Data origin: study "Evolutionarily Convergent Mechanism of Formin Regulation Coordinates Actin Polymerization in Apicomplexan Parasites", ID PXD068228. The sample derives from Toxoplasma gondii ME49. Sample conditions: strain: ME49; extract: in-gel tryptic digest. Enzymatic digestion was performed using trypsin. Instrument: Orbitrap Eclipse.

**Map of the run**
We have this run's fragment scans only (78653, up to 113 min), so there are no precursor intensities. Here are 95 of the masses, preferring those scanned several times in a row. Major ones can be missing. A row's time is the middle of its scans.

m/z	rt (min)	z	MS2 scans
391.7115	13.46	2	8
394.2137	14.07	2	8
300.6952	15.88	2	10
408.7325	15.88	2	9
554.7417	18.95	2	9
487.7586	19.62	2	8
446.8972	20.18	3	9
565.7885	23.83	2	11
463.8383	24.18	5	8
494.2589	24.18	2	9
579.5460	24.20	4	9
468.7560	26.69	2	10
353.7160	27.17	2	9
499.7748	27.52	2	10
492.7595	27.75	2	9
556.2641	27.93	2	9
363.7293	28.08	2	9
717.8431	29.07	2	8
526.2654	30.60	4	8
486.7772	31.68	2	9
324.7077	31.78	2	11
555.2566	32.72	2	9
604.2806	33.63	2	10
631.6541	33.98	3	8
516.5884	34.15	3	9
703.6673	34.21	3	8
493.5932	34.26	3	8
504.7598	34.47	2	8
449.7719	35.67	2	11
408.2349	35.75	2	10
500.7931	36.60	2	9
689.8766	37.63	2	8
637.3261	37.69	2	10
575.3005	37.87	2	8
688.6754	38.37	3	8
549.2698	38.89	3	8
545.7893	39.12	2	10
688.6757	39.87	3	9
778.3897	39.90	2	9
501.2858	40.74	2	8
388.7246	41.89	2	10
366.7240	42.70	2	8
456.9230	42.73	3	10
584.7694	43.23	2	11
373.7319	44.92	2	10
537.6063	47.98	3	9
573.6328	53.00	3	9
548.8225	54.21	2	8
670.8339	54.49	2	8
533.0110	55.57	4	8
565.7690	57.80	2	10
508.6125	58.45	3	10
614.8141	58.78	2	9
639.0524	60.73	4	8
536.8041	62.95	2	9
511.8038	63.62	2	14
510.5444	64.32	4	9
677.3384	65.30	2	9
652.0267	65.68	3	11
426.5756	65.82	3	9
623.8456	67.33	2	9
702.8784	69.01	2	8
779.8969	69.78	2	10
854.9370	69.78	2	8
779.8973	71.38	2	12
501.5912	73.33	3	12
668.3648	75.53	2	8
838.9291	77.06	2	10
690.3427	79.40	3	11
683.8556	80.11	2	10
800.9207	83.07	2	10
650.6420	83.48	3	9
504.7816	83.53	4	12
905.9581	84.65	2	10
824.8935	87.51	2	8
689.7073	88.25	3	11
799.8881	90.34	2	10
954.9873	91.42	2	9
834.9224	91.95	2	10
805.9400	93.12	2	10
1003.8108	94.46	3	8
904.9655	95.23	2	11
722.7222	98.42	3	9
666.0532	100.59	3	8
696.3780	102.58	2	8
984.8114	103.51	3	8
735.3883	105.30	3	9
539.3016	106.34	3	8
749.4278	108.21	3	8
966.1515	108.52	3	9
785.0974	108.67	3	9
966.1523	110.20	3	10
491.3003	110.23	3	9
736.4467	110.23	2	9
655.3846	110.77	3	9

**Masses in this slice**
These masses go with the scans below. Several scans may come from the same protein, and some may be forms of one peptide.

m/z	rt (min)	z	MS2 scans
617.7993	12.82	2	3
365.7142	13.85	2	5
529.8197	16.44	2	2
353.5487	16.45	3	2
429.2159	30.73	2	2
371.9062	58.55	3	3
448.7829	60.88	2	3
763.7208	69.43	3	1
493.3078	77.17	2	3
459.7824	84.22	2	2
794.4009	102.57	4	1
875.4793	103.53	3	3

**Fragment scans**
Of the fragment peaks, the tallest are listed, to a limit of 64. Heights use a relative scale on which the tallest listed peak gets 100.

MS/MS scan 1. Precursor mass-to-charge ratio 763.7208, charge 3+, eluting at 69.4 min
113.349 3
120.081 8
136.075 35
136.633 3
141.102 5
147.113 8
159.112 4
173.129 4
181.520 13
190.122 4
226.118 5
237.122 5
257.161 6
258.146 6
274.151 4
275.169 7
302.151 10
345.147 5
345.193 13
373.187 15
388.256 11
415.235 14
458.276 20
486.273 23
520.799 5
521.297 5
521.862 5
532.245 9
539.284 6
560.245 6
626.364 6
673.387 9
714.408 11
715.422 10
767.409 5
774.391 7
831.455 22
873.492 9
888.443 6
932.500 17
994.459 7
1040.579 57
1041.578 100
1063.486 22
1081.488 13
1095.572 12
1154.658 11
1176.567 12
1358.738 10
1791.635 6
Best match: FSSHTTLGYSIYTGTGEVIQK, 0.99
Protein: Protein phosphatase 2C domain-containing protein (TGME49_202610, S8GEE0)
Explained peaks:
113.349 3 n/a
120.081 8 immonium F
136.075 35 immonium Y
136.633 3 n/a
141.102 5 n/a
147.113 8 y(1)
159.112 4 n/a
173.129 4 n/a
181.520 13 n/a
190.122 4 n/a
226.118 5 n/a
237.122 5 n/a
257.161 6 y(2)-H2O
258.146 6 y(2)-NH3
274.151 4 n/a
275.169 7 y(2)
302.151 10 n/a
345.147 5 n/a
345.193 13 n/a
373.187 15 n/a
388.256 11 y(3)
415.235 14 n/a
458.276 20 n/a
486.273 23 n/a
520.799 5 n/a
521.297 5 n/a
521.862 5 n/a
532.245 9 b(10)-H2O++
539.284 6 y(10)-H2O++
560.245 6 b(5)
626.364 6 n/a
673.387 9 y(6)
714.408 11 n/a
715.422 10 n/a
767.409 5 n/a
774.391 7 b(7)
831.455 22 y(8)
873.492 9 n/a
888.443 6 n/a
932.500 17 y(9)
994.459 7 b(9)
1040.579 57 n/a
1041.578 100 n/a
1063.486 22 b(10)-H2O
1081.488 13 b(10)
1095.572 12 y(10)
1154.658 11 n/a
1176.567 12 b(11)-H2O
1358.738 10 n/a
1791.635 6 n/a
Looks chimeric with: APGFLPASAPASALQK/2 at m/z 763.42, with b(3) 226.118, b(4) 373.187, b(5) 486.273, y(7) 714.408

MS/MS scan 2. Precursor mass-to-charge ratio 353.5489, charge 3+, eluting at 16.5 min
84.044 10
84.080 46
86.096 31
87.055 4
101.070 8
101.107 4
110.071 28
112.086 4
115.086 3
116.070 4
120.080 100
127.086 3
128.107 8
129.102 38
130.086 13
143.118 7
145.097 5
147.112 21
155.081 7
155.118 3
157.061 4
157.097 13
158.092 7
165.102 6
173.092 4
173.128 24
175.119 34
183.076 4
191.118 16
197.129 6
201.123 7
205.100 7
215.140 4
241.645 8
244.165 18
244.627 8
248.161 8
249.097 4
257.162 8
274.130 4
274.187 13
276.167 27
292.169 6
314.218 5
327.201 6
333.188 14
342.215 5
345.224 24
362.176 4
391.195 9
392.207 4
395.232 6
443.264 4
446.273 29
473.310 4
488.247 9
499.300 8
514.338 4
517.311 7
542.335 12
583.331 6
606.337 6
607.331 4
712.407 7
Best match: SLKGGVATAVR, 0.99
Protein: Transmembrane protein (TGME49_259040, S8GLI1)
Explained peaks:
84.044 10 n/a
84.080 46 immonium K-NH3
86.096 31 immonium L/I
87.055 4 n/a
101.070 8 n/a
101.107 4 immonium K
110.071 28 n/a
112.086 4 immonium R-NH3
115.086 3 n/a
116.070 4 n/a
120.080 100 n/a
127.086 3 n/a
128.107 8 n/a
129.102 38 n/a
130.086 13 n/a
143.118 7 n/a
145.097 5 n/a
147.112 21 n/a
155.081 7 n/a
155.118 3 n/a
157.061 4 n/a
157.097 13 n/a
158.092 7 y(1)-NH3
165.102 6 n/a
173.092 4 n/a
173.128 24 a(2)
175.119 34 y(1)
183.076 4 n/a
191.118 16 n/a
197.129 6 n/a
201.123 7 b(2)
205.100 7 n/a
215.140 4 n/a
241.645 8 n/a
244.165 18 n/a
244.627 8 n/a
248.161 8 n/a
249.097 4 n/a
257.162 8 y(2)-NH3
274.130 4 n/a
274.187 13 y(2)
276.167 27 n/a
292.169 6 n/a
314.218 5 n/a
327.201 6 n/a
333.188 14 n/a
342.215 5 internal-KGGV
345.224 24 y(3)
362.176 4 n/a
391.195 9 n/a
392.207 4 n/a
395.232 6 n/a
443.264 4 b(5)
446.273 29 y(4)
473.310 4 n/a
488.247 9 n/a
499.300 8 y(5)-H2O
514.338 4 a(6)
517.311 7 y(5)
542.335 12 b(6)
583.331 6 n/a
606.337 6 n/a
607.331 4 n/a
712.407 7 y(8)-H2O

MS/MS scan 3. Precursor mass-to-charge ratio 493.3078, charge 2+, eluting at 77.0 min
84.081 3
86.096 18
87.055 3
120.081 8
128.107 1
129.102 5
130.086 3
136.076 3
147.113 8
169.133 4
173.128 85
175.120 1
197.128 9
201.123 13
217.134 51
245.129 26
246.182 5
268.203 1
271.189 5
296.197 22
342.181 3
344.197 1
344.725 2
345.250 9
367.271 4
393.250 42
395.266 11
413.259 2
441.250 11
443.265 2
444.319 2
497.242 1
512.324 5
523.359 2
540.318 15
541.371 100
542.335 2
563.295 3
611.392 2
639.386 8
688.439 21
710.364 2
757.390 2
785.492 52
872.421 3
Best match: SLPFPVVVK, 0.99
Protein: Transmembrane protein (TGME49_259040, S8GLI1)
Explained peaks:
84.081 3 immonium K-NH3
86.096 18 immonium L/I
87.055 3 n/a
120.081 8 immonium F
128.107 1 n/a
129.102 5 y(1)-H2O
130.086 3 y(1)-NH3
136.076 3 n/a
147.113 8 y(1)
169.133 4 internal-PV-CO
173.128 85 a(2)
175.120 1 n/a
197.128 9 internal-PV
201.123 13 b(2)
217.134 51 internal-PF-CO
245.129 26 internal-PF
246.182 5 y(2)
268.203 1 n/a
271.189 5 y(5)++
296.197 22 internal-PVV
342.181 3 internal-PFP
344.197 1 internal-FPV
344.725 2 y(6)++
345.250 9 y(3)
367.271 4 n/a
393.250 42 y(7)++
395.266 11 internal-PVVV
413.259 2 n/a
441.250 11 internal-PFPV
443.265 2 internal-FPVV
444.319 2 y(4)
497.242 1 n/a
512.324 5 n/a
523.359 2 n/a
540.318 15 internal-PFPVV
541.371 100 y(5)
542.335 2 n/a
563.295 3 n/a
611.392 2 n/a
639.386 8 internal-PFPVVV
688.439 21 y(6)
710.364 2 n/a
757.390 2 n/a
785.492 52 y(7)
872.421 3 n/a

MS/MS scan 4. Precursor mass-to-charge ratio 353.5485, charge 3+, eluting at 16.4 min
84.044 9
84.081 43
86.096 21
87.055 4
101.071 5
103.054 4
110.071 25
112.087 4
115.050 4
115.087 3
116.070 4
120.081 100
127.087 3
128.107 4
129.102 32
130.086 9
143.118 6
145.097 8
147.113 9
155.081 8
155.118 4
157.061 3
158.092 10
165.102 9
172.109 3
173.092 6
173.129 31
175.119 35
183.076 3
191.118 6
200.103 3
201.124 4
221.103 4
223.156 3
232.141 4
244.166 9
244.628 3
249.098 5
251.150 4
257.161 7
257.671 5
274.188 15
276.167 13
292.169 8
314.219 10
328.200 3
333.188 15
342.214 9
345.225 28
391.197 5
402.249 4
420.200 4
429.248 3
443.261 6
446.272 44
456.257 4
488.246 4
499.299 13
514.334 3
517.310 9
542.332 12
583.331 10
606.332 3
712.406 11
Same precursor as scan 2 and at about the same time. Shared peaks include that scan's b(2), b(5), b(6), y(1), y(2), y(3), y(4) and y(5).
Best match: SLKGGVATAVR, 0.99
Protein: Transmembrane protein (TGME49_259040, S8GLI1)
Explained peaks:
84.044 9 n/a
84.081 43 immonium K-NH3
86.096 21 immonium L/I
87.055 4 n/a
101.071 5 n/a
103.054 4 n/a
110.071 25 n/a
112.087 4 immonium R-NH3
115.050 4 n/a
115.087 3 n/a
116.070 4 n/a
120.081 100 n/a
127.087 3 n/a
128.107 4 n/a
129.102 32 n/a
130.086 9 n/a
143.118 6 n/a
145.097 8 n/a
147.113 9 n/a
155.081 8 n/a
155.118 4 n/a
157.061 3 n/a
158.092 10 y(1)-NH3
165.102 9 n/a
172.109 3 n/a
173.092 6 n/a
173.129 31 a(2)
175.119 35 y(1)
183.076 3 n/a
191.118 6 n/a
200.103 3 n/a
201.124 4 b(2)
221.103 4 n/a
223.156 3 n/a
232.141 4 n/a
244.166 9 n/a
244.628 3 n/a
249.098 5 n/a
251.150 4 n/a
257.161 7 y(2)-NH3
257.671 5 n/a
274.188 15 y(2)
276.167 13 n/a
292.169 8 n/a
314.219 10 n/a
328.200 3 y(3)-NH3
333.188 15 n/a
342.214 9 internal-KGGV
345.225 28 y(3)
391.197 5 n/a
402.249 4 n/a
420.200 4 n/a
429.248 3 y(4)-NH3
443.261 6 b(5)
446.272 44 y(4)
456.257 4 n/a
488.246 4 n/a
499.299 13 y(5)-H2O
514.334 3 a(6)
517.310 9 y(5)
542.332 12 b(6)
583.331 10 n/a
606.332 3 n/a
712.406 11 y(8)-H2O

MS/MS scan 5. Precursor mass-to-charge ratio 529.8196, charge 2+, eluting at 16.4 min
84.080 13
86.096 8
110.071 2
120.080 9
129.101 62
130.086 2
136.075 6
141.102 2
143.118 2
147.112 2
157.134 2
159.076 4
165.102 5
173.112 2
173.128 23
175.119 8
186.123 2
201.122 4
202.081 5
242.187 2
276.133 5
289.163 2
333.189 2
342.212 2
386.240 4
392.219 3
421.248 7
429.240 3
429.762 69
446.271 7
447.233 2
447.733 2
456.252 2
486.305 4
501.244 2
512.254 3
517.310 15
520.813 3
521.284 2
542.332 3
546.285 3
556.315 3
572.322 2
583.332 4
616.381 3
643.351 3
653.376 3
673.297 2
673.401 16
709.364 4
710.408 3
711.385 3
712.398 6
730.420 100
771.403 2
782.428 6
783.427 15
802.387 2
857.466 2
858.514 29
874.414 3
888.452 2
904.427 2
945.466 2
Same neutral mass as scan 2, at another charge and at about the same time. Shared peaks include scan 2's b(2), b(6), y(1), y(4) and y(5).
Best match: SLKGGVATAVR, 0.99
Protein: Transmembrane protein (TGME49_259040, S8GLI1)
Explained peaks:
84.080 13 immonium K-NH3
86.096 8 immonium L/I
110.071 2 n/a
120.080 9 n/a
129.101 62 n/a
130.086 2 n/a
136.075 6 n/a
141.102 2 n/a
143.118 2 n/a
147.112 2 n/a
157.134 2 n/a
159.076 4 n/a
165.102 5 n/a
173.112 2 n/a
173.128 23 a(2)
175.119 8 y(1)
186.123 2 internal-KG
201.122 4 b(2)
202.081 5 n/a
242.187 2 internal-LK
276.133 5 n/a
289.163 2 n/a
333.189 2 n/a
342.212 2 internal-KGGV
386.240 4 b(4)
392.219 3 n/a
421.248 7 y(9)-NH3++
429.240 3 y(4)-NH3
429.762 69 y(9)++
446.271 7 y(4)
447.233 2 n/a
447.733 2 n/a
456.252 2 n/a
486.305 4 y(10)++
501.244 2 n/a
512.254 3 n/a
517.310 15 y(5)
520.813 3 prec-H2O++
521.284 2 n/a
542.332 3 b(6)
546.285 3 n/a
556.315 3 n/a
572.322 2 n/a
583.332 4 n/a
616.381 3 y(6)
643.351 3 n/a
653.376 3 n/a
673.297 2 n/a
673.401 16 y(7)
709.364 4 n/a
710.408 3 n/a
711.385 3 n/a
712.398 6 n/a
730.420 100 y(8)
771.403 2 n/a
782.428 6 n/a
783.427 15 n/a
802.387 2 n/a
857.466 2 n/a
858.514 29 y(9)
874.414 3 n/a
888.452 2 n/a
904.427 2 n/a
945.466 2 n/a
Looks chimeric with: FQAQHLTGR/2 at m/z 529.28, with b(2) 276.133, y(3) 333.189, y(5) 583.332, y(6) 711.385, y(7) 782.428

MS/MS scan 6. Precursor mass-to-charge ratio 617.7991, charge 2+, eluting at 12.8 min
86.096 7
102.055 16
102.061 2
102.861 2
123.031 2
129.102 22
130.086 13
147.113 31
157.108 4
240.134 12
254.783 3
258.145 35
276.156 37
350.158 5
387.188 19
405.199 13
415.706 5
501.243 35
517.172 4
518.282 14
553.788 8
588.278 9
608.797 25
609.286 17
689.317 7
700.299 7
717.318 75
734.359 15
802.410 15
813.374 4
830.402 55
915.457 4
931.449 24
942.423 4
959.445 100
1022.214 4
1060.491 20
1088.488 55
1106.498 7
Best match: RASADSELEEK, 0.99
Protein: Transmembrane protein (TGME49_259040, S8GLI1)
Explained peaks:
86.096 7 immonium L/I
102.055 16 immonium E
102.061 2 n/a
102.861 2 n/a
123.031 2 n/a
129.102 22 y(1)-H2O
130.086 13 y(1)-NH3
147.113 31 y(1)
157.108 4 n/a
240.134 12 n/a
254.783 3 n/a
258.145 35 y(2)-H2O
276.156 37 y(2)
350.158 5 b(7)-H2O++
387.188 19 y(3)-H2O
405.199 13 y(3)
415.706 5 b(8)++
501.243 35 b(5)
517.172 4 n/a
518.282 14 y(4)
553.788 8 n/a
588.278 9 b(6)
608.797 25 prec-H2O++
609.286 17 prec-NH3++
689.317 7 n/a
700.299 7 n/a
717.318 75 b(7)
734.359 15 y(6)
802.410 15 a(8)
813.374 4 b(8)-NH3
830.402 55 b(8)
915.457 4 n/a
931.449 24 a(9)
942.423 4 b(9)-NH3
959.445 100 b(9)
1022.214 4 n/a
1060.491 20 y(10)-H2O
1088.488 55 b(10)
1106.498 7 n/a

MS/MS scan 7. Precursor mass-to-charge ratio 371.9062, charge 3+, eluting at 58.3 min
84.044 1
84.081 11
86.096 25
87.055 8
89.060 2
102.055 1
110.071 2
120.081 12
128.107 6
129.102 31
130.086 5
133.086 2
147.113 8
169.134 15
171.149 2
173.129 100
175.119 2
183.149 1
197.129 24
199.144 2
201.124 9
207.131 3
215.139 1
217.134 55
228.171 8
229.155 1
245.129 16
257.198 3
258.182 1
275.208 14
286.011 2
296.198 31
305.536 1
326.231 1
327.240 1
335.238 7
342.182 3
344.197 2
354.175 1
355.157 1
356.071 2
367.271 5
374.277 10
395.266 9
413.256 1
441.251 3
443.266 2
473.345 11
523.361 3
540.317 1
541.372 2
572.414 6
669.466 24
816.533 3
Compared with scan 3, the neutral mass is about 128.10 Da heavier. The peaks in common include scan 3's b(2) and y(1). Shifted by that mass, divided by the ion's charge: scan 3's y(2) to 374.277 (y(3) here), y(3) to 473.345 (y(4) here), y(4) to 572.414 (y(5) here), y(5) to 669.466 (y(6) here), y(5)++ to 335.238 (y(6)++ here).
Best match: SLPFPVVVKK, 0.99
Protein: Transmembrane protein (TGME49_259040, S8GLI1)
Explained peaks:
84.044 1 n/a
84.081 11 immonium K-NH3
86.096 25 immonium L/I
87.055 8 n/a
89.060 2 n/a
102.055 1 n/a
110.071 2 n/a
120.081 12 immonium F
128.107 6 n/a
129.102 31 y(1)-H2O
130.086 5 y(1)-NH3
133.086 2 n/a
147.113 8 y(1)
169.134 15 internal-PV-CO
171.149 2 internal-VV-CO
173.129 100 a(2)
175.119 2 n/a
183.149 1 n/a
197.129 24 internal-PV
199.144 2 internal-VV
201.124 9 b(2)
207.131 3 n/a
215.139 1 n/a
217.134 55 internal-PF-CO
228.171 8 internal-VK
229.155 1 n/a
245.129 16 internal-PF
257.198 3 y(2)-H2O
258.182 1 y(2)-NH3
275.208 14 y(2)
286.011 2 n/a
296.198 31 internal-PVV
305.536 1 n/a
326.231 1 n/a
327.240 1 internal-VVK
335.238 7 y(6)++
342.182 3 internal-PFP
344.197 2 internal-FPV
354.175 1 n/a
355.157 1 n/a
356.071 2 n/a
367.271 5 n/a
374.277 10 y(3)
395.266 9 internal-PVVV
413.256 1 n/a
441.251 3 internal-PFPV
443.266 2 internal-FPVV
473.345 11 y(4)
523.361 3 internal-PVVVK
540.317 1 internal-PFPVV
541.372 2 n/a
572.414 6 y(5)
669.466 24 y(6)
816.533 3 y(7)

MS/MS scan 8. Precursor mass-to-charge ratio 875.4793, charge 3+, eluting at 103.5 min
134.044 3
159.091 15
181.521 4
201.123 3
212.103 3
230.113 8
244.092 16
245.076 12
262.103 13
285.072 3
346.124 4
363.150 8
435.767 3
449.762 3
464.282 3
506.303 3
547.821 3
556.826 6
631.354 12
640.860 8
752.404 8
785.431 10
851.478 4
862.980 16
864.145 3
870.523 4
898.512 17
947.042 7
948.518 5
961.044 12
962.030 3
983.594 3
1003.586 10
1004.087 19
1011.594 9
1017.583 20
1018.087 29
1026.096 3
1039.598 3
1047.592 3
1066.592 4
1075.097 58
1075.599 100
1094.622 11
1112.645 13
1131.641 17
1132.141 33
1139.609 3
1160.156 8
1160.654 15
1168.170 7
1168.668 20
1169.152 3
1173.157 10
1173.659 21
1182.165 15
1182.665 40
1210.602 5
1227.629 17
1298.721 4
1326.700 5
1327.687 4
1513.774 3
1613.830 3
Best match: RTPLYPGIITWVGNRPVIDLTQD, 0.99
Protein: Transmembrane protein (TGME49_259040, S8GLI1)
Explained peaks:
134.044 3 y(1)
159.091 15 immonium W
181.521 4 n/a
201.123 3 n/a
212.103 3 internal-TQ-H2O
230.113 8 internal-TQ
244.092 16 y(2)-H2O
245.076 12 y(2)-NH3
262.103 13 y(2)
285.072 3 n/a
346.124 4 y(3)-NH3
363.150 8 y(3)
435.767 3 n/a
449.762 3 b(8)++
464.282 3 n/a
506.303 3 b(9)++
547.821 3 b(10)-H2O++
556.826 6 b(10)++
631.354 12 b(5)
640.860 8 b(11)-H2O++
752.404 8 n/a
785.431 10 b(7)
851.478 4 n/a
862.980 16 b(15)++
864.145 3 n/a
870.523 4 a(8)
898.512 17 b(8)
947.042 7 n/a
948.518 5 n/a
961.044 12 b(17)++
962.030 3 n/a
983.594 3 n/a
1003.586 10 n/a
1004.087 19 n/a
1011.594 9 b(9)
1017.583 20 b(18)++
1018.087 29 b(18)++ isotope
1026.096 3 n/a
1039.598 3 n/a
1047.592 3 n/a
1066.592 4 b(19)-NH3++
1075.097 58 b(19)++
1075.599 100 b(19)++ isotope
1094.622 11 n/a
1112.645 13 b(10)
1131.641 17 b(20)++
1132.141 33 b(20)++ isotope
1139.609 3 n/a
1160.156 8 n/a
1160.654 15 n/a
1168.170 7 n/a
1168.668 20 n/a
1169.152 3 n/a
1173.157 10 b(21)-H2O++
1173.659 21 b(21)-NH3++
1182.165 15 b(21)++
1182.665 40 b(21)++ isotope
1210.602 5 y(11)-NH3
1227.629 17 y(11)
1298.721 4 b(11)
1326.700 5 y(12)
1327.687 4 n/a
1513.774 3 n/a
1613.830 3 y(14)

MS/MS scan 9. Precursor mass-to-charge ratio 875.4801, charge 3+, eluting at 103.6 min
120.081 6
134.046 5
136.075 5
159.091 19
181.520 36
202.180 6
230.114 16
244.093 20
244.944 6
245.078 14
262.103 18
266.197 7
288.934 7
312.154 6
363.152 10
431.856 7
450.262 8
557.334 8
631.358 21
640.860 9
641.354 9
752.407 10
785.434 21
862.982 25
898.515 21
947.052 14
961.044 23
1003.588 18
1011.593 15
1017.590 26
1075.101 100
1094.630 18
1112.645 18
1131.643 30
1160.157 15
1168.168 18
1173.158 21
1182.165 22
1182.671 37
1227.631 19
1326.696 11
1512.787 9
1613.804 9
The same precursor as scan 8 and at about the same time. Recurring here: that scan's b(19)++, b(20)++, b(21)++, y(1), y(2), y(3), y(11) and y(12).
Best match: RTPLYPGIITWVGNRPVIDLTQD, 0.99
Protein: Transmembrane protein (TGME49_259040, S8GLI1)
Explained peaks:
120.081 6 n/a
134.046 5 y(1)
136.075 5 immonium Y
159.091 19 immonium W
181.520 36 n/a
202.180 6 n/a
230.114 16 internal-TQ
244.093 20 y(2)-H2O
244.944 6 n/a
245.078 14 y(2)-NH3
262.103 18 y(2)
266.197 7 n/a
288.934 7 n/a
312.154 6 n/a
363.152 10 y(3)
431.856 7 n/a
450.262 8 n/a
557.334 8 n/a
631.358 21 b(5)
640.860 9 b(11)-H2O++
641.354 9 b(11)-NH3++
752.407 10 n/a
785.434 21 b(7)
862.982 25 b(15)++
898.515 21 b(8)
947.052 14 n/a
961.044 23 b(17)++
1003.588 18 n/a
1011.593 15 b(9)
1017.590 26 b(18)++
1075.101 100 b(19)++
1094.630 18 b(10)-H2O
1112.645 18 b(10)
1131.643 30 b(20)++
1160.157 15 n/a
1168.168 18 n/a
1173.158 21 b(21)-H2O++
1182.165 22 b(21)++
1182.671 37 b(21)++ isotope
1227.631 19 y(11)
1326.696 11 y(12)
1512.787 9 y(13)
1613.804 9 n/a

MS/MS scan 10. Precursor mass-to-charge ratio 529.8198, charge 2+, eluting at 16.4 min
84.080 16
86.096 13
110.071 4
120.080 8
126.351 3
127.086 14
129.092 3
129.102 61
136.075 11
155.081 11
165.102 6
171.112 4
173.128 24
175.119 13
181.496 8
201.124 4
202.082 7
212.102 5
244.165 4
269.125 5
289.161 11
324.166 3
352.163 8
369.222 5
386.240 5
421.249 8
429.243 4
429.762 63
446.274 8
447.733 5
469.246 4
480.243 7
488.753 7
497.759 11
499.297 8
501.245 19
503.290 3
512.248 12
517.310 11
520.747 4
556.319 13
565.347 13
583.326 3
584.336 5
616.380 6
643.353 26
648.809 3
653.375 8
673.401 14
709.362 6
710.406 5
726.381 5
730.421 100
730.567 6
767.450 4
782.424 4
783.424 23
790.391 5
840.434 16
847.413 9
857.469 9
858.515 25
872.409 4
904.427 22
Same neutral mass as scan 2, in a different charge state and at about the same time. The peaks in common include that scan's b(2), y(1), y(4) and y(5).
Best match: SLKGGVATAVR, 0.99
Protein: Transmembrane protein (TGME49_259040, S8GLI1)
Explained peaks:
84.080 16 immonium K-NH3
86.096 13 immonium L/I
110.071 4 n/a
120.080 8 n/a
126.351 3 n/a
127.086 14 n/a
129.092 3 n/a
129.102 61 n/a
136.075 11 n/a
155.081 11 n/a
165.102 6 n/a
171.112 4 internal-VA
173.128 24 a(2)
175.119 13 y(1)
181.496 8 n/a
201.124 4 b(2)
202.082 7 n/a
212.102 5 n/a
244.165 4 n/a
269.125 5 n/a
289.161 11 n/a
324.166 3 n/a
352.163 8 n/a
369.222 5 n/a
386.240 5 b(4)
421.249 8 y(9)-NH3++
429.243 4 y(4)-NH3
429.762 63 y(9)++
446.274 8 y(4)
447.733 5 n/a
469.246 4 n/a
480.243 7 n/a
488.753 7 n/a
497.759 11 n/a
499.297 8 y(5)-H2O
501.245 19 n/a
503.290 3 n/a
512.248 12 n/a
517.310 11 y(5)
520.747 4 n/a
556.319 13 n/a
565.347 13 n/a
583.326 3 n/a
584.336 5 n/a
616.380 6 y(6)
643.353 26 n/a
648.809 3 n/a
653.375 8 n/a
673.401 14 y(7)
709.362 6 n/a
710.406 5 n/a
726.381 5 n/a
730.421 100 y(8)
730.567 6 n/a
767.450 4 n/a
782.424 4 n/a
783.424 23 n/a
790.391 5 n/a
840.434 16 n/a
847.413 9 n/a
857.469 9 n/a
858.515 25 y(9)
872.409 4 n/a
904.427 22 n/a
Looks chimeric with: GPGGM(ox)SGPLGGR/2 at m/z 529.76, with b(2) 155.081, b(3) 212.102, b(4) 269.125, y(3) 289.161, y(6) 556.319, y(7) 643.353, y(8) 790.391, y(9) 847.413, y(10) 904.427

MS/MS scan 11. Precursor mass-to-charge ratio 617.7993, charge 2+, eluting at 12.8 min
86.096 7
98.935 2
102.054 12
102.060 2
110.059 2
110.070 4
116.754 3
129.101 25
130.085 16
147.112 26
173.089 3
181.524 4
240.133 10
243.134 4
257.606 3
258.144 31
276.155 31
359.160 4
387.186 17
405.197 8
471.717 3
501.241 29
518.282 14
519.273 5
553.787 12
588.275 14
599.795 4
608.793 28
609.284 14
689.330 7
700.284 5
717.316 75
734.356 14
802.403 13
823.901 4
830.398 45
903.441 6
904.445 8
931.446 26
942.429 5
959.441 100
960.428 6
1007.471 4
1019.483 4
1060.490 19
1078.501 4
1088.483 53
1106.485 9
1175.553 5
The same precursor as scan 6 and at about the same time. The peaks in common include scan 6's b(8), b(9), b(10), y(1), y(2), y(3), y(4) and y(6).
Best match: RASADSELEEK, 0.99
Protein: Transmembrane protein (TGME49_259040, S8GLI1)
Explained peaks:
86.096 7 immonium L/I
98.935 2 n/a
102.054 12 immonium E
102.060 2 n/a
110.059 2 n/a
110.070 4 n/a
116.754 3 n/a
129.101 25 y(1)-H2O
130.085 16 y(1)-NH3
147.112 26 y(1)
173.089 3 n/a
181.524 4 n/a
240.133 10 n/a
243.134 4 internal-EL
257.606 3 n/a
258.144 31 y(2)-H2O
276.155 31 y(2)
359.160 4 b(7)++
387.186 17 y(3)-H2O
405.197 8 y(3)
471.717 3 n/a
501.241 29 b(5)
518.282 14 y(4)
519.273 5 n/a
553.787 12 n/a
588.275 14 b(6)
599.795 4 n/a
608.793 28 prec-H2O++
609.284 14 prec-NH3++
689.330 7 n/a
700.284 5 b(7)-NH3
717.316 75 b(7)
734.356 14 y(6)
802.403 13 a(8)
823.901 4 n/a
830.398 45 b(8)
903.441 6 n/a
904.445 8 n/a
931.446 26 a(9)
942.429 5 n/a
959.441 100 b(9)
960.428 6 n/a
1007.471 4 n/a
1019.483 4 n/a
1060.490 19 a(10)
1078.501 4 n/a
1088.483 53 b(10)
1106.485 9 n/a
1175.553 5 n/a

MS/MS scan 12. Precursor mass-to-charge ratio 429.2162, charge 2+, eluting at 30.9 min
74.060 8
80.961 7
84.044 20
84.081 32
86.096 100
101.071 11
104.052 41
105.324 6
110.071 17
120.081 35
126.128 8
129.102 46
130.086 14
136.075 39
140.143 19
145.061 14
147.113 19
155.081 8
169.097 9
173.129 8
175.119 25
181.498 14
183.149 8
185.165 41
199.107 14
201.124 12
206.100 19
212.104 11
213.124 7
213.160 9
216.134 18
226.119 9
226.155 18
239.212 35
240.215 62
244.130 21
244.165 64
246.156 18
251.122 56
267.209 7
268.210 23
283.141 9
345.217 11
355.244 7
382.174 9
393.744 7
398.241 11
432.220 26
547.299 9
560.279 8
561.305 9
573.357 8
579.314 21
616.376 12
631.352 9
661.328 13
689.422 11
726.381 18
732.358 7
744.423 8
Best match: MFYATPK, 0.99
Protein: Protein phosphatase 2C domain-containing protein (TGME49_202610, S8GEE0)
Explained peaks:
74.060 8 immonium T
80.961 7 n/a
84.044 20 n/a
84.081 32 immonium K-NH3
86.096 100 n/a
101.071 11 n/a
104.052 41 immonium M
105.324 6 n/a
110.071 17 n/a
120.081 35 immonium F
126.128 8 n/a
129.102 46 y(1)-H2O
130.086 14 y(1)-NH3
136.075 39 immonium Y
140.143 19 n/a
145.061 14 n/a
147.113 19 y(1)
155.081 8 n/a
169.097 9 n/a
173.129 8 n/a
175.119 25 n/a
181.498 14 n/a
183.149 8 n/a
185.165 41 n/a
199.107 14 n/a
201.124 12 n/a
206.100 19 n/a
212.104 11 n/a
213.124 7 n/a
213.160 9 n/a
216.134 18 n/a
226.119 9 n/a
226.155 18 y(2)-H2O
239.212 35 n/a
240.215 62 n/a
244.130 21 n/a
244.165 64 y(2)
246.156 18 n/a
251.122 56 a(2)
267.209 7 n/a
268.210 23 n/a
283.141 9 n/a
345.217 11 y(3)
355.244 7 n/a
382.174 9 internal-FYA
393.744 7 n/a
398.241 11 y(4)-H2O
432.220 26 n/a
547.299 9 n/a
560.279 8 n/a
561.305 9 y(5)-H2O
573.357 8 n/a
579.314 21 y(5)
616.376 12 n/a
631.352 9 n/a
661.328 13 n/a
689.422 11 n/a
726.381 18 y(6)
732.358 7 n/a
744.423 8 n/a

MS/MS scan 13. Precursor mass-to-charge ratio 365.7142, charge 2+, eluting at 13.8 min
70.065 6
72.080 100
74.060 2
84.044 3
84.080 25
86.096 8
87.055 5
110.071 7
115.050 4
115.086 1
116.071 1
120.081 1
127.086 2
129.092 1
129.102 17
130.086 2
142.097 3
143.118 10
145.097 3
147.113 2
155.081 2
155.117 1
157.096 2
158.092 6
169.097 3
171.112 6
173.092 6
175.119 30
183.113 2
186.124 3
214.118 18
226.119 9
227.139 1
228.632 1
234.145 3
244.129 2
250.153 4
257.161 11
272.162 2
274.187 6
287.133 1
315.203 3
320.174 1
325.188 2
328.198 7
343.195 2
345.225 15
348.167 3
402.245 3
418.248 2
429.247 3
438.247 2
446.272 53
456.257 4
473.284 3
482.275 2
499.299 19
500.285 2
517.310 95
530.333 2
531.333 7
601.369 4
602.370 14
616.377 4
Compared with scan 4, this peptide measures about 328.21 Da lighter. Recurring here: scan 4's y(1), y(2), y(3), y(4) and y(5). Moved by the same mass: scan 4's b(5) to 115.050 (b(2) here), b(6) to 214.118 (b(3) here).
Best match: GGVATAVR, 0.99
Protein: Transmembrane protein (TGME49_259040, S8GLI1)
Explained peaks:
70.065 6 n/a
72.080 100 immonium V
74.060 2 immonium T
84.044 3 n/a
84.080 25 n/a
86.096 8 n/a
87.055 5 a(2)
110.071 7 n/a
115.050 4 b(2)
115.086 1 n/a
116.071 1 n/a
120.081 1 n/a
127.086 2 n/a
129.092 1 n/a
129.102 17 internal-GV-CO
130.086 2 n/a
142.097 3 n/a
143.118 10 internal-VA-CO
145.097 3 internal-AT-CO
147.113 2 n/a
155.081 2 internal-AT-H2O
155.117 1 n/a
157.096 2 internal-GV
158.092 6 y(1)-NH3
169.097 3 n/a
171.112 6 internal-VA
173.092 6 internal-AT
175.119 30 y(1)
183.113 2 n/a
186.124 3 a(3)
214.118 18 b(3)
226.119 9 internal-ATA-H2O
227.139 1 n/a
228.632 1 n/a
234.145 3 n/a
244.129 2 internal-ATA
250.153 4 y(5)-H2O++
257.161 11 y(2)-NH3
272.162 2 internal-VAT
274.187 6 y(2)
287.133 1 n/a
315.203 3 n/a
320.174 1 n/a
325.188 2 n/a
328.198 7 y(3)-NH3
343.195 2 internal-VATA
345.225 15 y(3)
348.167 3 n/a
402.245 3 n/a
418.248 2 n/a
429.247 3 y(4)-NH3
438.247 2 n/a
446.272 53 y(4)
456.257 4 n/a
473.284 3 n/a
482.275 2 n/a
499.299 19 y(5)-H2O
500.285 2 y(5)-NH3
517.310 95 y(5)
530.333 2 n/a
531.333 7 n/a
601.369 4 n/a
602.370 14 n/a
616.377 4 y(6)

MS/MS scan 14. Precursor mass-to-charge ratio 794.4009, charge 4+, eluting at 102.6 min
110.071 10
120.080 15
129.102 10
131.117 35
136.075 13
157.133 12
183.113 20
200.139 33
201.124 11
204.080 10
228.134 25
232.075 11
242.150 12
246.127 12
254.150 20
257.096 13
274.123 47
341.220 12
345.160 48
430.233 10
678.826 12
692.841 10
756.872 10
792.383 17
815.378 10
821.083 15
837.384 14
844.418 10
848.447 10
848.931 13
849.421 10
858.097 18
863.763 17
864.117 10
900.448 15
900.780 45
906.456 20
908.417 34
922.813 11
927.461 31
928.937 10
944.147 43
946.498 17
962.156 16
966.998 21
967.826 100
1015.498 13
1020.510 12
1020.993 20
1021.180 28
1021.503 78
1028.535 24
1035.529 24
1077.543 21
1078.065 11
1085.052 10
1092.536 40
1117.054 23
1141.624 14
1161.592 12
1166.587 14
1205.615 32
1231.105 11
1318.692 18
Best match: LC(cam)ALQQEVYHC(cam)VQVQILALAEEM(ox)REK, 0.99
Protein: Transmembrane protein (TGME49_259040, S8GLI1)
Explained peaks:
110.071 10 immonium H
120.080 15 n/a
129.102 10 y(1)-H2O
131.117 35 n/a
136.075 13 immonium Y
157.133 12 n/a
183.113 20 n/a
200.139 33 internal-VQ-CO
201.124 11 n/a
204.080 10 internal-C(cam)A-CO
228.134 25 internal-VQ
232.075 11 internal-C(cam)A
242.150 12 internal-LQ
246.127 12 a(2)
254.150 20 n/a
257.096 13 n/a
274.123 47 b(2)
341.220 12 internal-VQI
345.160 48 b(3)
430.233 10 n/a
678.826 12 n/a
692.841 10 n/a
756.872 10 n/a
792.383 17 n/a
815.378 10 b(13)++
821.083 15 y(20)+++
837.384 14 y(6)
844.418 10 y(7)-CH4SO
848.447 10 n/a
848.931 13 n/a
849.421 10 n/a
858.097 18 n/a
863.763 17 y(21)+++
864.117 10 n/a
900.448 15 n/a
900.780 45 n/a
906.456 20 y(22)+++
908.417 34 y(7)
922.813 11 n/a
927.461 31 n/a
928.937 10 b(15)++
944.147 43 y(23)+++
946.498 17 n/a
962.156 16 n/a
966.998 21 y(16)++
967.826 100 y(24)+++
1015.498 13 n/a
1020.510 12 n/a
1020.993 20 n/a
1021.180 28 y(25)+++
1021.503 78 y(8)
1028.535 24 y(9)-CH4SO
1035.529 24 y(17)++
1077.543 21 b(18)++
1078.065 11 n/a
1085.052 10 n/a
1092.536 40 y(9)
1117.054 23 y(18)++
1141.624 14 y(10)-CH4SO
1161.592 12 n/a
1166.587 14 y(19)++
1205.615 32 y(10)
1231.105 11 y(20)++
1318.692 18 y(11)

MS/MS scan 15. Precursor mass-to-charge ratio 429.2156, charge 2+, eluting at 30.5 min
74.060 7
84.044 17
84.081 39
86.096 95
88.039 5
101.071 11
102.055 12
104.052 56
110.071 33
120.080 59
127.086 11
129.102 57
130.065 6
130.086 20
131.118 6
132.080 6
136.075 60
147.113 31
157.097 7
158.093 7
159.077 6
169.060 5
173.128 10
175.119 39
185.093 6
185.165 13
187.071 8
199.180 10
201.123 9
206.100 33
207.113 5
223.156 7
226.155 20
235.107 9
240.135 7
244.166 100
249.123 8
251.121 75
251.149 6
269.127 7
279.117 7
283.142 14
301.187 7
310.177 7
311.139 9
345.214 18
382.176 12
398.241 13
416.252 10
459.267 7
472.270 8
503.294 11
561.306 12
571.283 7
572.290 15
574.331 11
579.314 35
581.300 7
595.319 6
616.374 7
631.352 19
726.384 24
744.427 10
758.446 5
Same precursor as scan 12 and at about the same time. Shared peaks include that scan's y(1), y(2), y(3), y(5) and y(6).
Best match: MFYATPK, 0.99
Protein: Protein phosphatase 2C domain-containing protein (TGME49_202610, S8GEE0)
Explained peaks:
74.060 7 immonium T
84.044 17 n/a
84.081 39 immonium K-NH3
86.096 95 n/a
88.039 5 n/a
101.071 11 n/a
102.055 12 n/a
104.052 56 immonium M
110.071 33 n/a
120.080 59 immonium F
127.086 11 n/a
129.102 57 y(1)-H2O
130.065 6 n/a
130.086 20 y(1)-NH3
131.118 6 n/a
132.080 6 n/a
136.075 60 immonium Y
147.113 31 y(1)
157.097 7 n/a
158.093 7 n/a
159.077 6 n/a
169.060 5 n/a
173.128 10 n/a
175.119 39 n/a
185.093 6 n/a
185.165 13 n/a
187.071 8 n/a
199.180 10 n/a
201.123 9 n/a
206.100 33 n/a
207.113 5 internal-YA-CO
223.156 7 n/a
226.155 20 y(2)-H2O
235.107 9 internal-YA
240.135 7 n/a
244.166 100 y(2)
249.123 8 n/a
251.121 75 a(2)
251.149 6 n/a
269.127 7 n/a
279.117 7 b(2)
283.142 14 internal-FY-CO
301.187 7 n/a
310.177 7 n/a
311.139 9 internal-FY
345.214 18 y(3)
382.176 12 internal-FYA
398.241 13 y(4)-H2O
416.252 10 y(4)
459.267 7 n/a
472.270 8 n/a
503.294 11 n/a
561.306 12 y(5)-H2O
571.283 7 n/a
572.290 15 n/a
574.331 11 n/a
579.314 35 y(5)
581.300 7 n/a
595.319 6 n/a
616.374 7 n/a
631.352 19 n/a
726.384 24 y(6)
744.427 10 n/a
758.446 5 n/a

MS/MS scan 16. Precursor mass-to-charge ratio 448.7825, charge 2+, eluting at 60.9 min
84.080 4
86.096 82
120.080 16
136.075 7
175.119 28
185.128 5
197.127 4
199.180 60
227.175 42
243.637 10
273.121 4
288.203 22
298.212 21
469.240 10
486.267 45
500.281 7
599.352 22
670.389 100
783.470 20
Best match: LLALPVDR, 0.85
Explained peaks:
84.080 4 n/a
86.096 82 immonium L/I
120.080 16 n/a
136.075 7 n/a
175.119 28 y(1)
185.128 5 internal-LA
197.127 4 internal-PV
199.180 60 a(2)
227.175 42 b(2)
243.637 10 y(4)++
273.121 4 y(2)-NH3
288.203 22 n/a
298.212 21 b(3)
469.240 10 y(4)-NH3
486.267 45 y(4)
500.281 7 n/a
599.352 22 y(5)
670.389 100 y(6)
783.470 20 y(7)

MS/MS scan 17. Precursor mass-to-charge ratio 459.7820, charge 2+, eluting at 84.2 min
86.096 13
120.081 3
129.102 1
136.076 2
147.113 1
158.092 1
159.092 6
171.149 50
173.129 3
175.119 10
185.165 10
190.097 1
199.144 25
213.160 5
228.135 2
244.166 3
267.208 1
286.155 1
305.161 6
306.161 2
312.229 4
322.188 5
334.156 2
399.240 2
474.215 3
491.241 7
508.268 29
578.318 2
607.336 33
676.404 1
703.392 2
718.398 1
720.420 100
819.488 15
Best match: VVLVWFR, 0.99
Protein: Transmembrane protein (TGME49_259040, S8GLI1)
Explained peaks:
86.096 13 immonium L/I
120.081 3 immonium F
129.102 1 n/a
136.076 2 n/a
147.113 1 n/a
158.092 1 y(1)-NH3
159.092 6 immonium W
171.149 50 a(2)
173.129 3 n/a
175.119 10 y(1)
185.165 10 internal-VL-CO
190.097 1 n/a
199.144 25 b(2)
213.160 5 internal-VL
228.135 2 n/a
244.166 3 n/a
267.208 1 n/a
286.155 1 internal-VW
305.161 6 y(2)-NH3
306.161 2 internal-WF-CO
312.229 4 b(3)
322.188 5 y(2)
334.156 2 internal-WF
399.240 2 internal-LVW
474.215 3 n/a
491.241 7 y(3)-NH3
508.268 29 y(3)
578.318 2 n/a
607.336 33 y(4)
676.404 1 n/a
703.392 2 y(5)-NH3
718.398 1 n/a
720.420 100 y(5)
819.488 15 y(6)

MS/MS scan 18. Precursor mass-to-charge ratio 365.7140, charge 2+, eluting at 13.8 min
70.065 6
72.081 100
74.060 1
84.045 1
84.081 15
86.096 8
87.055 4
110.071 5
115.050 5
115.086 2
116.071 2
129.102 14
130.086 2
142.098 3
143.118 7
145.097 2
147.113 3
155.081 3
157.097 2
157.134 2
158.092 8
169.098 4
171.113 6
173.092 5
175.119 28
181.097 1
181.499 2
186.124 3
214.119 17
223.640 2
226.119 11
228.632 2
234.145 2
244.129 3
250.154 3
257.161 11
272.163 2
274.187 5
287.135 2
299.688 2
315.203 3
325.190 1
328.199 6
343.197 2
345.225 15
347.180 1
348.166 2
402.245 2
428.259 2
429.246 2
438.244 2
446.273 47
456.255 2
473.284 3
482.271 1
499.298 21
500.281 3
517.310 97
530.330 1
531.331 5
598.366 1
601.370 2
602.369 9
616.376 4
Same precursor as scan 13 and at about the same time. The peaks in common include scan 13's b(2), b(3), y(1), y(2), y(3), y(4), y(5) and y(6).
Best match: GGVATAVR, 0.99
Protein: Transmembrane protein (TGME49_259040, S8GLI1)
Explained peaks:
70.065 6 n/a
72.081 100 immonium V
74.060 1 immonium T
84.045 1 n/a
84.081 15 n/a
86.096 8 n/a
87.055 4 a(2)
110.071 5 n/a
115.050 5 b(2)
115.086 2 n/a
116.071 2 n/a
129.102 14 internal-GV-CO
130.086 2 n/a
142.098 3 n/a
143.118 7 internal-VA-CO
145.097 2 internal-AT-CO
147.113 3 n/a
155.081 3 internal-AT-H2O
157.097 2 internal-GV
157.134 2 n/a
158.092 8 y(1)-NH3
169.098 4 n/a
171.113 6 internal-VA
173.092 5 internal-AT
175.119 28 y(1)
181.097 1 n/a
181.499 2 n/a
186.124 3 a(3)
214.119 17 b(3)
223.640 2 y(4)++
226.119 11 internal-ATA-H2O
228.632 2 n/a
234.145 2 n/a
244.129 3 internal-ATA
250.154 3 y(5)-H2O++
257.161 11 y(2)-NH3
272.163 2 internal-VAT
274.187 5 y(2)
287.135 2 n/a
299.688 2 y(6)-H2O++
315.203 3 n/a
325.190 1 n/a
328.199 6 y(3)-NH3
343.197 2 internal-VATA
345.225 15 y(3)
347.180 1 n/a
348.166 2 n/a
402.245 2 n/a
428.259 2 y(4)-H2O
429.246 2 y(4)-NH3
438.244 2 n/a
446.273 47 y(4)
456.255 2 n/a
473.284 3 n/a
482.271 1 n/a
499.298 21 y(5)-H2O
500.281 3 y(5)-NH3
517.310 97 y(5)
530.330 1 n/a
531.331 5 n/a
598.366 1 y(6)-H2O
601.370 2 n/a
602.369 9 n/a
616.376 4 y(6)

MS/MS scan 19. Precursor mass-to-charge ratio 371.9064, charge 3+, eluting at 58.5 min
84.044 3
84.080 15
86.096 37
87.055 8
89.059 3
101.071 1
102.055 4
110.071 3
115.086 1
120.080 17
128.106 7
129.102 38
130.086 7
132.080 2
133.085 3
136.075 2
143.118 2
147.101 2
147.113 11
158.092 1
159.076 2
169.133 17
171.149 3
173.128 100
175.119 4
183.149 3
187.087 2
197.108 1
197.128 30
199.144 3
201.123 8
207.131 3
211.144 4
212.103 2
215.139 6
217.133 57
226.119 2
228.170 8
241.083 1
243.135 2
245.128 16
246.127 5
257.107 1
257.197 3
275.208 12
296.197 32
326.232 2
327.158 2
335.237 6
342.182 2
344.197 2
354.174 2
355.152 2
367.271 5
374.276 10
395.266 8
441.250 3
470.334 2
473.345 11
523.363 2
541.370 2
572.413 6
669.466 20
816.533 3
The same precursor as scan 7 and at about the same time. Shared peaks include scan 7's y(1), y(2), y(3), y(4), y(5), y(6), y(6)++ and y(7).
Best match: SLPFPVVVKK, 0.99
Protein: Transmembrane protein (TGME49_259040, S8GLI1)
Explained peaks:
84.044 3 n/a
84.080 15 immonium K-NH3
86.096 37 immonium L/I
87.055 8 n/a
89.059 3 n/a
101.071 1 n/a
102.055 4 n/a
110.071 3 n/a
115.086 1 n/a
120.080 17 immonium F
128.106 7 n/a
129.102 38 y(1)-H2O
130.086 7 y(1)-NH3
132.080 2 n/a
133.085 3 n/a
136.075 2 n/a
143.118 2 n/a
147.101 2 n/a
147.113 11 y(1)
158.092 1 n/a
159.076 2 n/a
169.133 17 internal-PV-CO
171.149 3 internal-VV-CO
173.128 100 a(2)
175.119 4 n/a
183.149 3 internal-LP-CO
187.087 2 n/a
197.108 1 n/a
197.128 30 internal-PV
199.144 3 internal-VV
201.123 8 b(2)
207.131 3 n/a
211.144 4 internal-LP
212.103 2 n/a
215.139 6 n/a
217.133 57 internal-PF-CO
226.119 2 n/a
228.170 8 internal-VK
241.083 1 n/a
243.135 2 n/a
245.128 16 internal-PF
246.127 5 n/a
257.107 1 n/a
257.197 3 y(2)-H2O
275.208 12 y(2)
296.197 32 internal-PVV
326.232 2 n/a
327.158 2 n/a
335.237 6 y(6)++
342.182 2 internal-PFP
344.197 2 internal-FPV
354.174 2 n/a
355.152 2 n/a
367.271 5 n/a
374.276 10 y(3)
395.266 8 internal-PVVV
441.250 3 internal-PFPV
470.334 2 n/a
473.345 11 y(4)
523.363 2 internal-PVVVK
541.370 2 n/a
572.413 6 y(5)
669.466 20 y(6)
816.533 3 y(7)

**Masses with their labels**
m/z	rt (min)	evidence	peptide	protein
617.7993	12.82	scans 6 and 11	RASADSELEEK	Transmembrane protein (S8GLI1)
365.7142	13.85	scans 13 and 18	GGVATAVR	Transmembrane protein (S8GLI1)
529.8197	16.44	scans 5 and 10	SLKGGVATAVR	Transmembrane protein (S8GLI1)
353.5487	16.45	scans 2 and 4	SLKGGVATAVR	Transmembrane protein (S8GLI1)
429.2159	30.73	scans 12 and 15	MFYATPK	Protein phosphatase 2C domain-containing protein (S8GEE0)
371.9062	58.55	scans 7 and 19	SLPFPVVVKK	Transmembrane protein (S8GLI1)
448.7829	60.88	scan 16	LLALPVDR	-
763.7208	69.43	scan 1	FSSHTTLGYSIYTGTGEVIQK	Protein phosphatase 2C domain-containing protein (S8GEE0)
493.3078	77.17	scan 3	SLPFPVVVK	Transmembrane protein (S8GLI1)
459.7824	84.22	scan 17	VVLVWFR	Transmembrane protein (S8GLI1)
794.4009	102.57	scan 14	LC(cam)ALQQEVYHC(cam)VQVQILALAEEM(ox)REK	Transmembrane protein (S8GLI1)
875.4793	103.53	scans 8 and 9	RTPLYPGIITWVGNRPVIDLTQD	Transmembrane protein (S8GLI1)

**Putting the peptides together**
- Scans 1, 12 and 15: 2 peptides of Protein phosphatase 2C domain-containing protein (TGME49_202610, S8GEE0). These scans cover residues 733-739 and 810-830 of its 852 residues.
- Scans 2, 3, 4, 5, 6, 7, 8, 9, 10, 11, 13, 14, 17, 18 and 19: 8 peptides of Transmembrane protein (TGME49_259040, S8GLI1). These scans cover residues 25-50, 70-76, 124-133, 193-203, 217-227 and 239-261 of its 261 residues.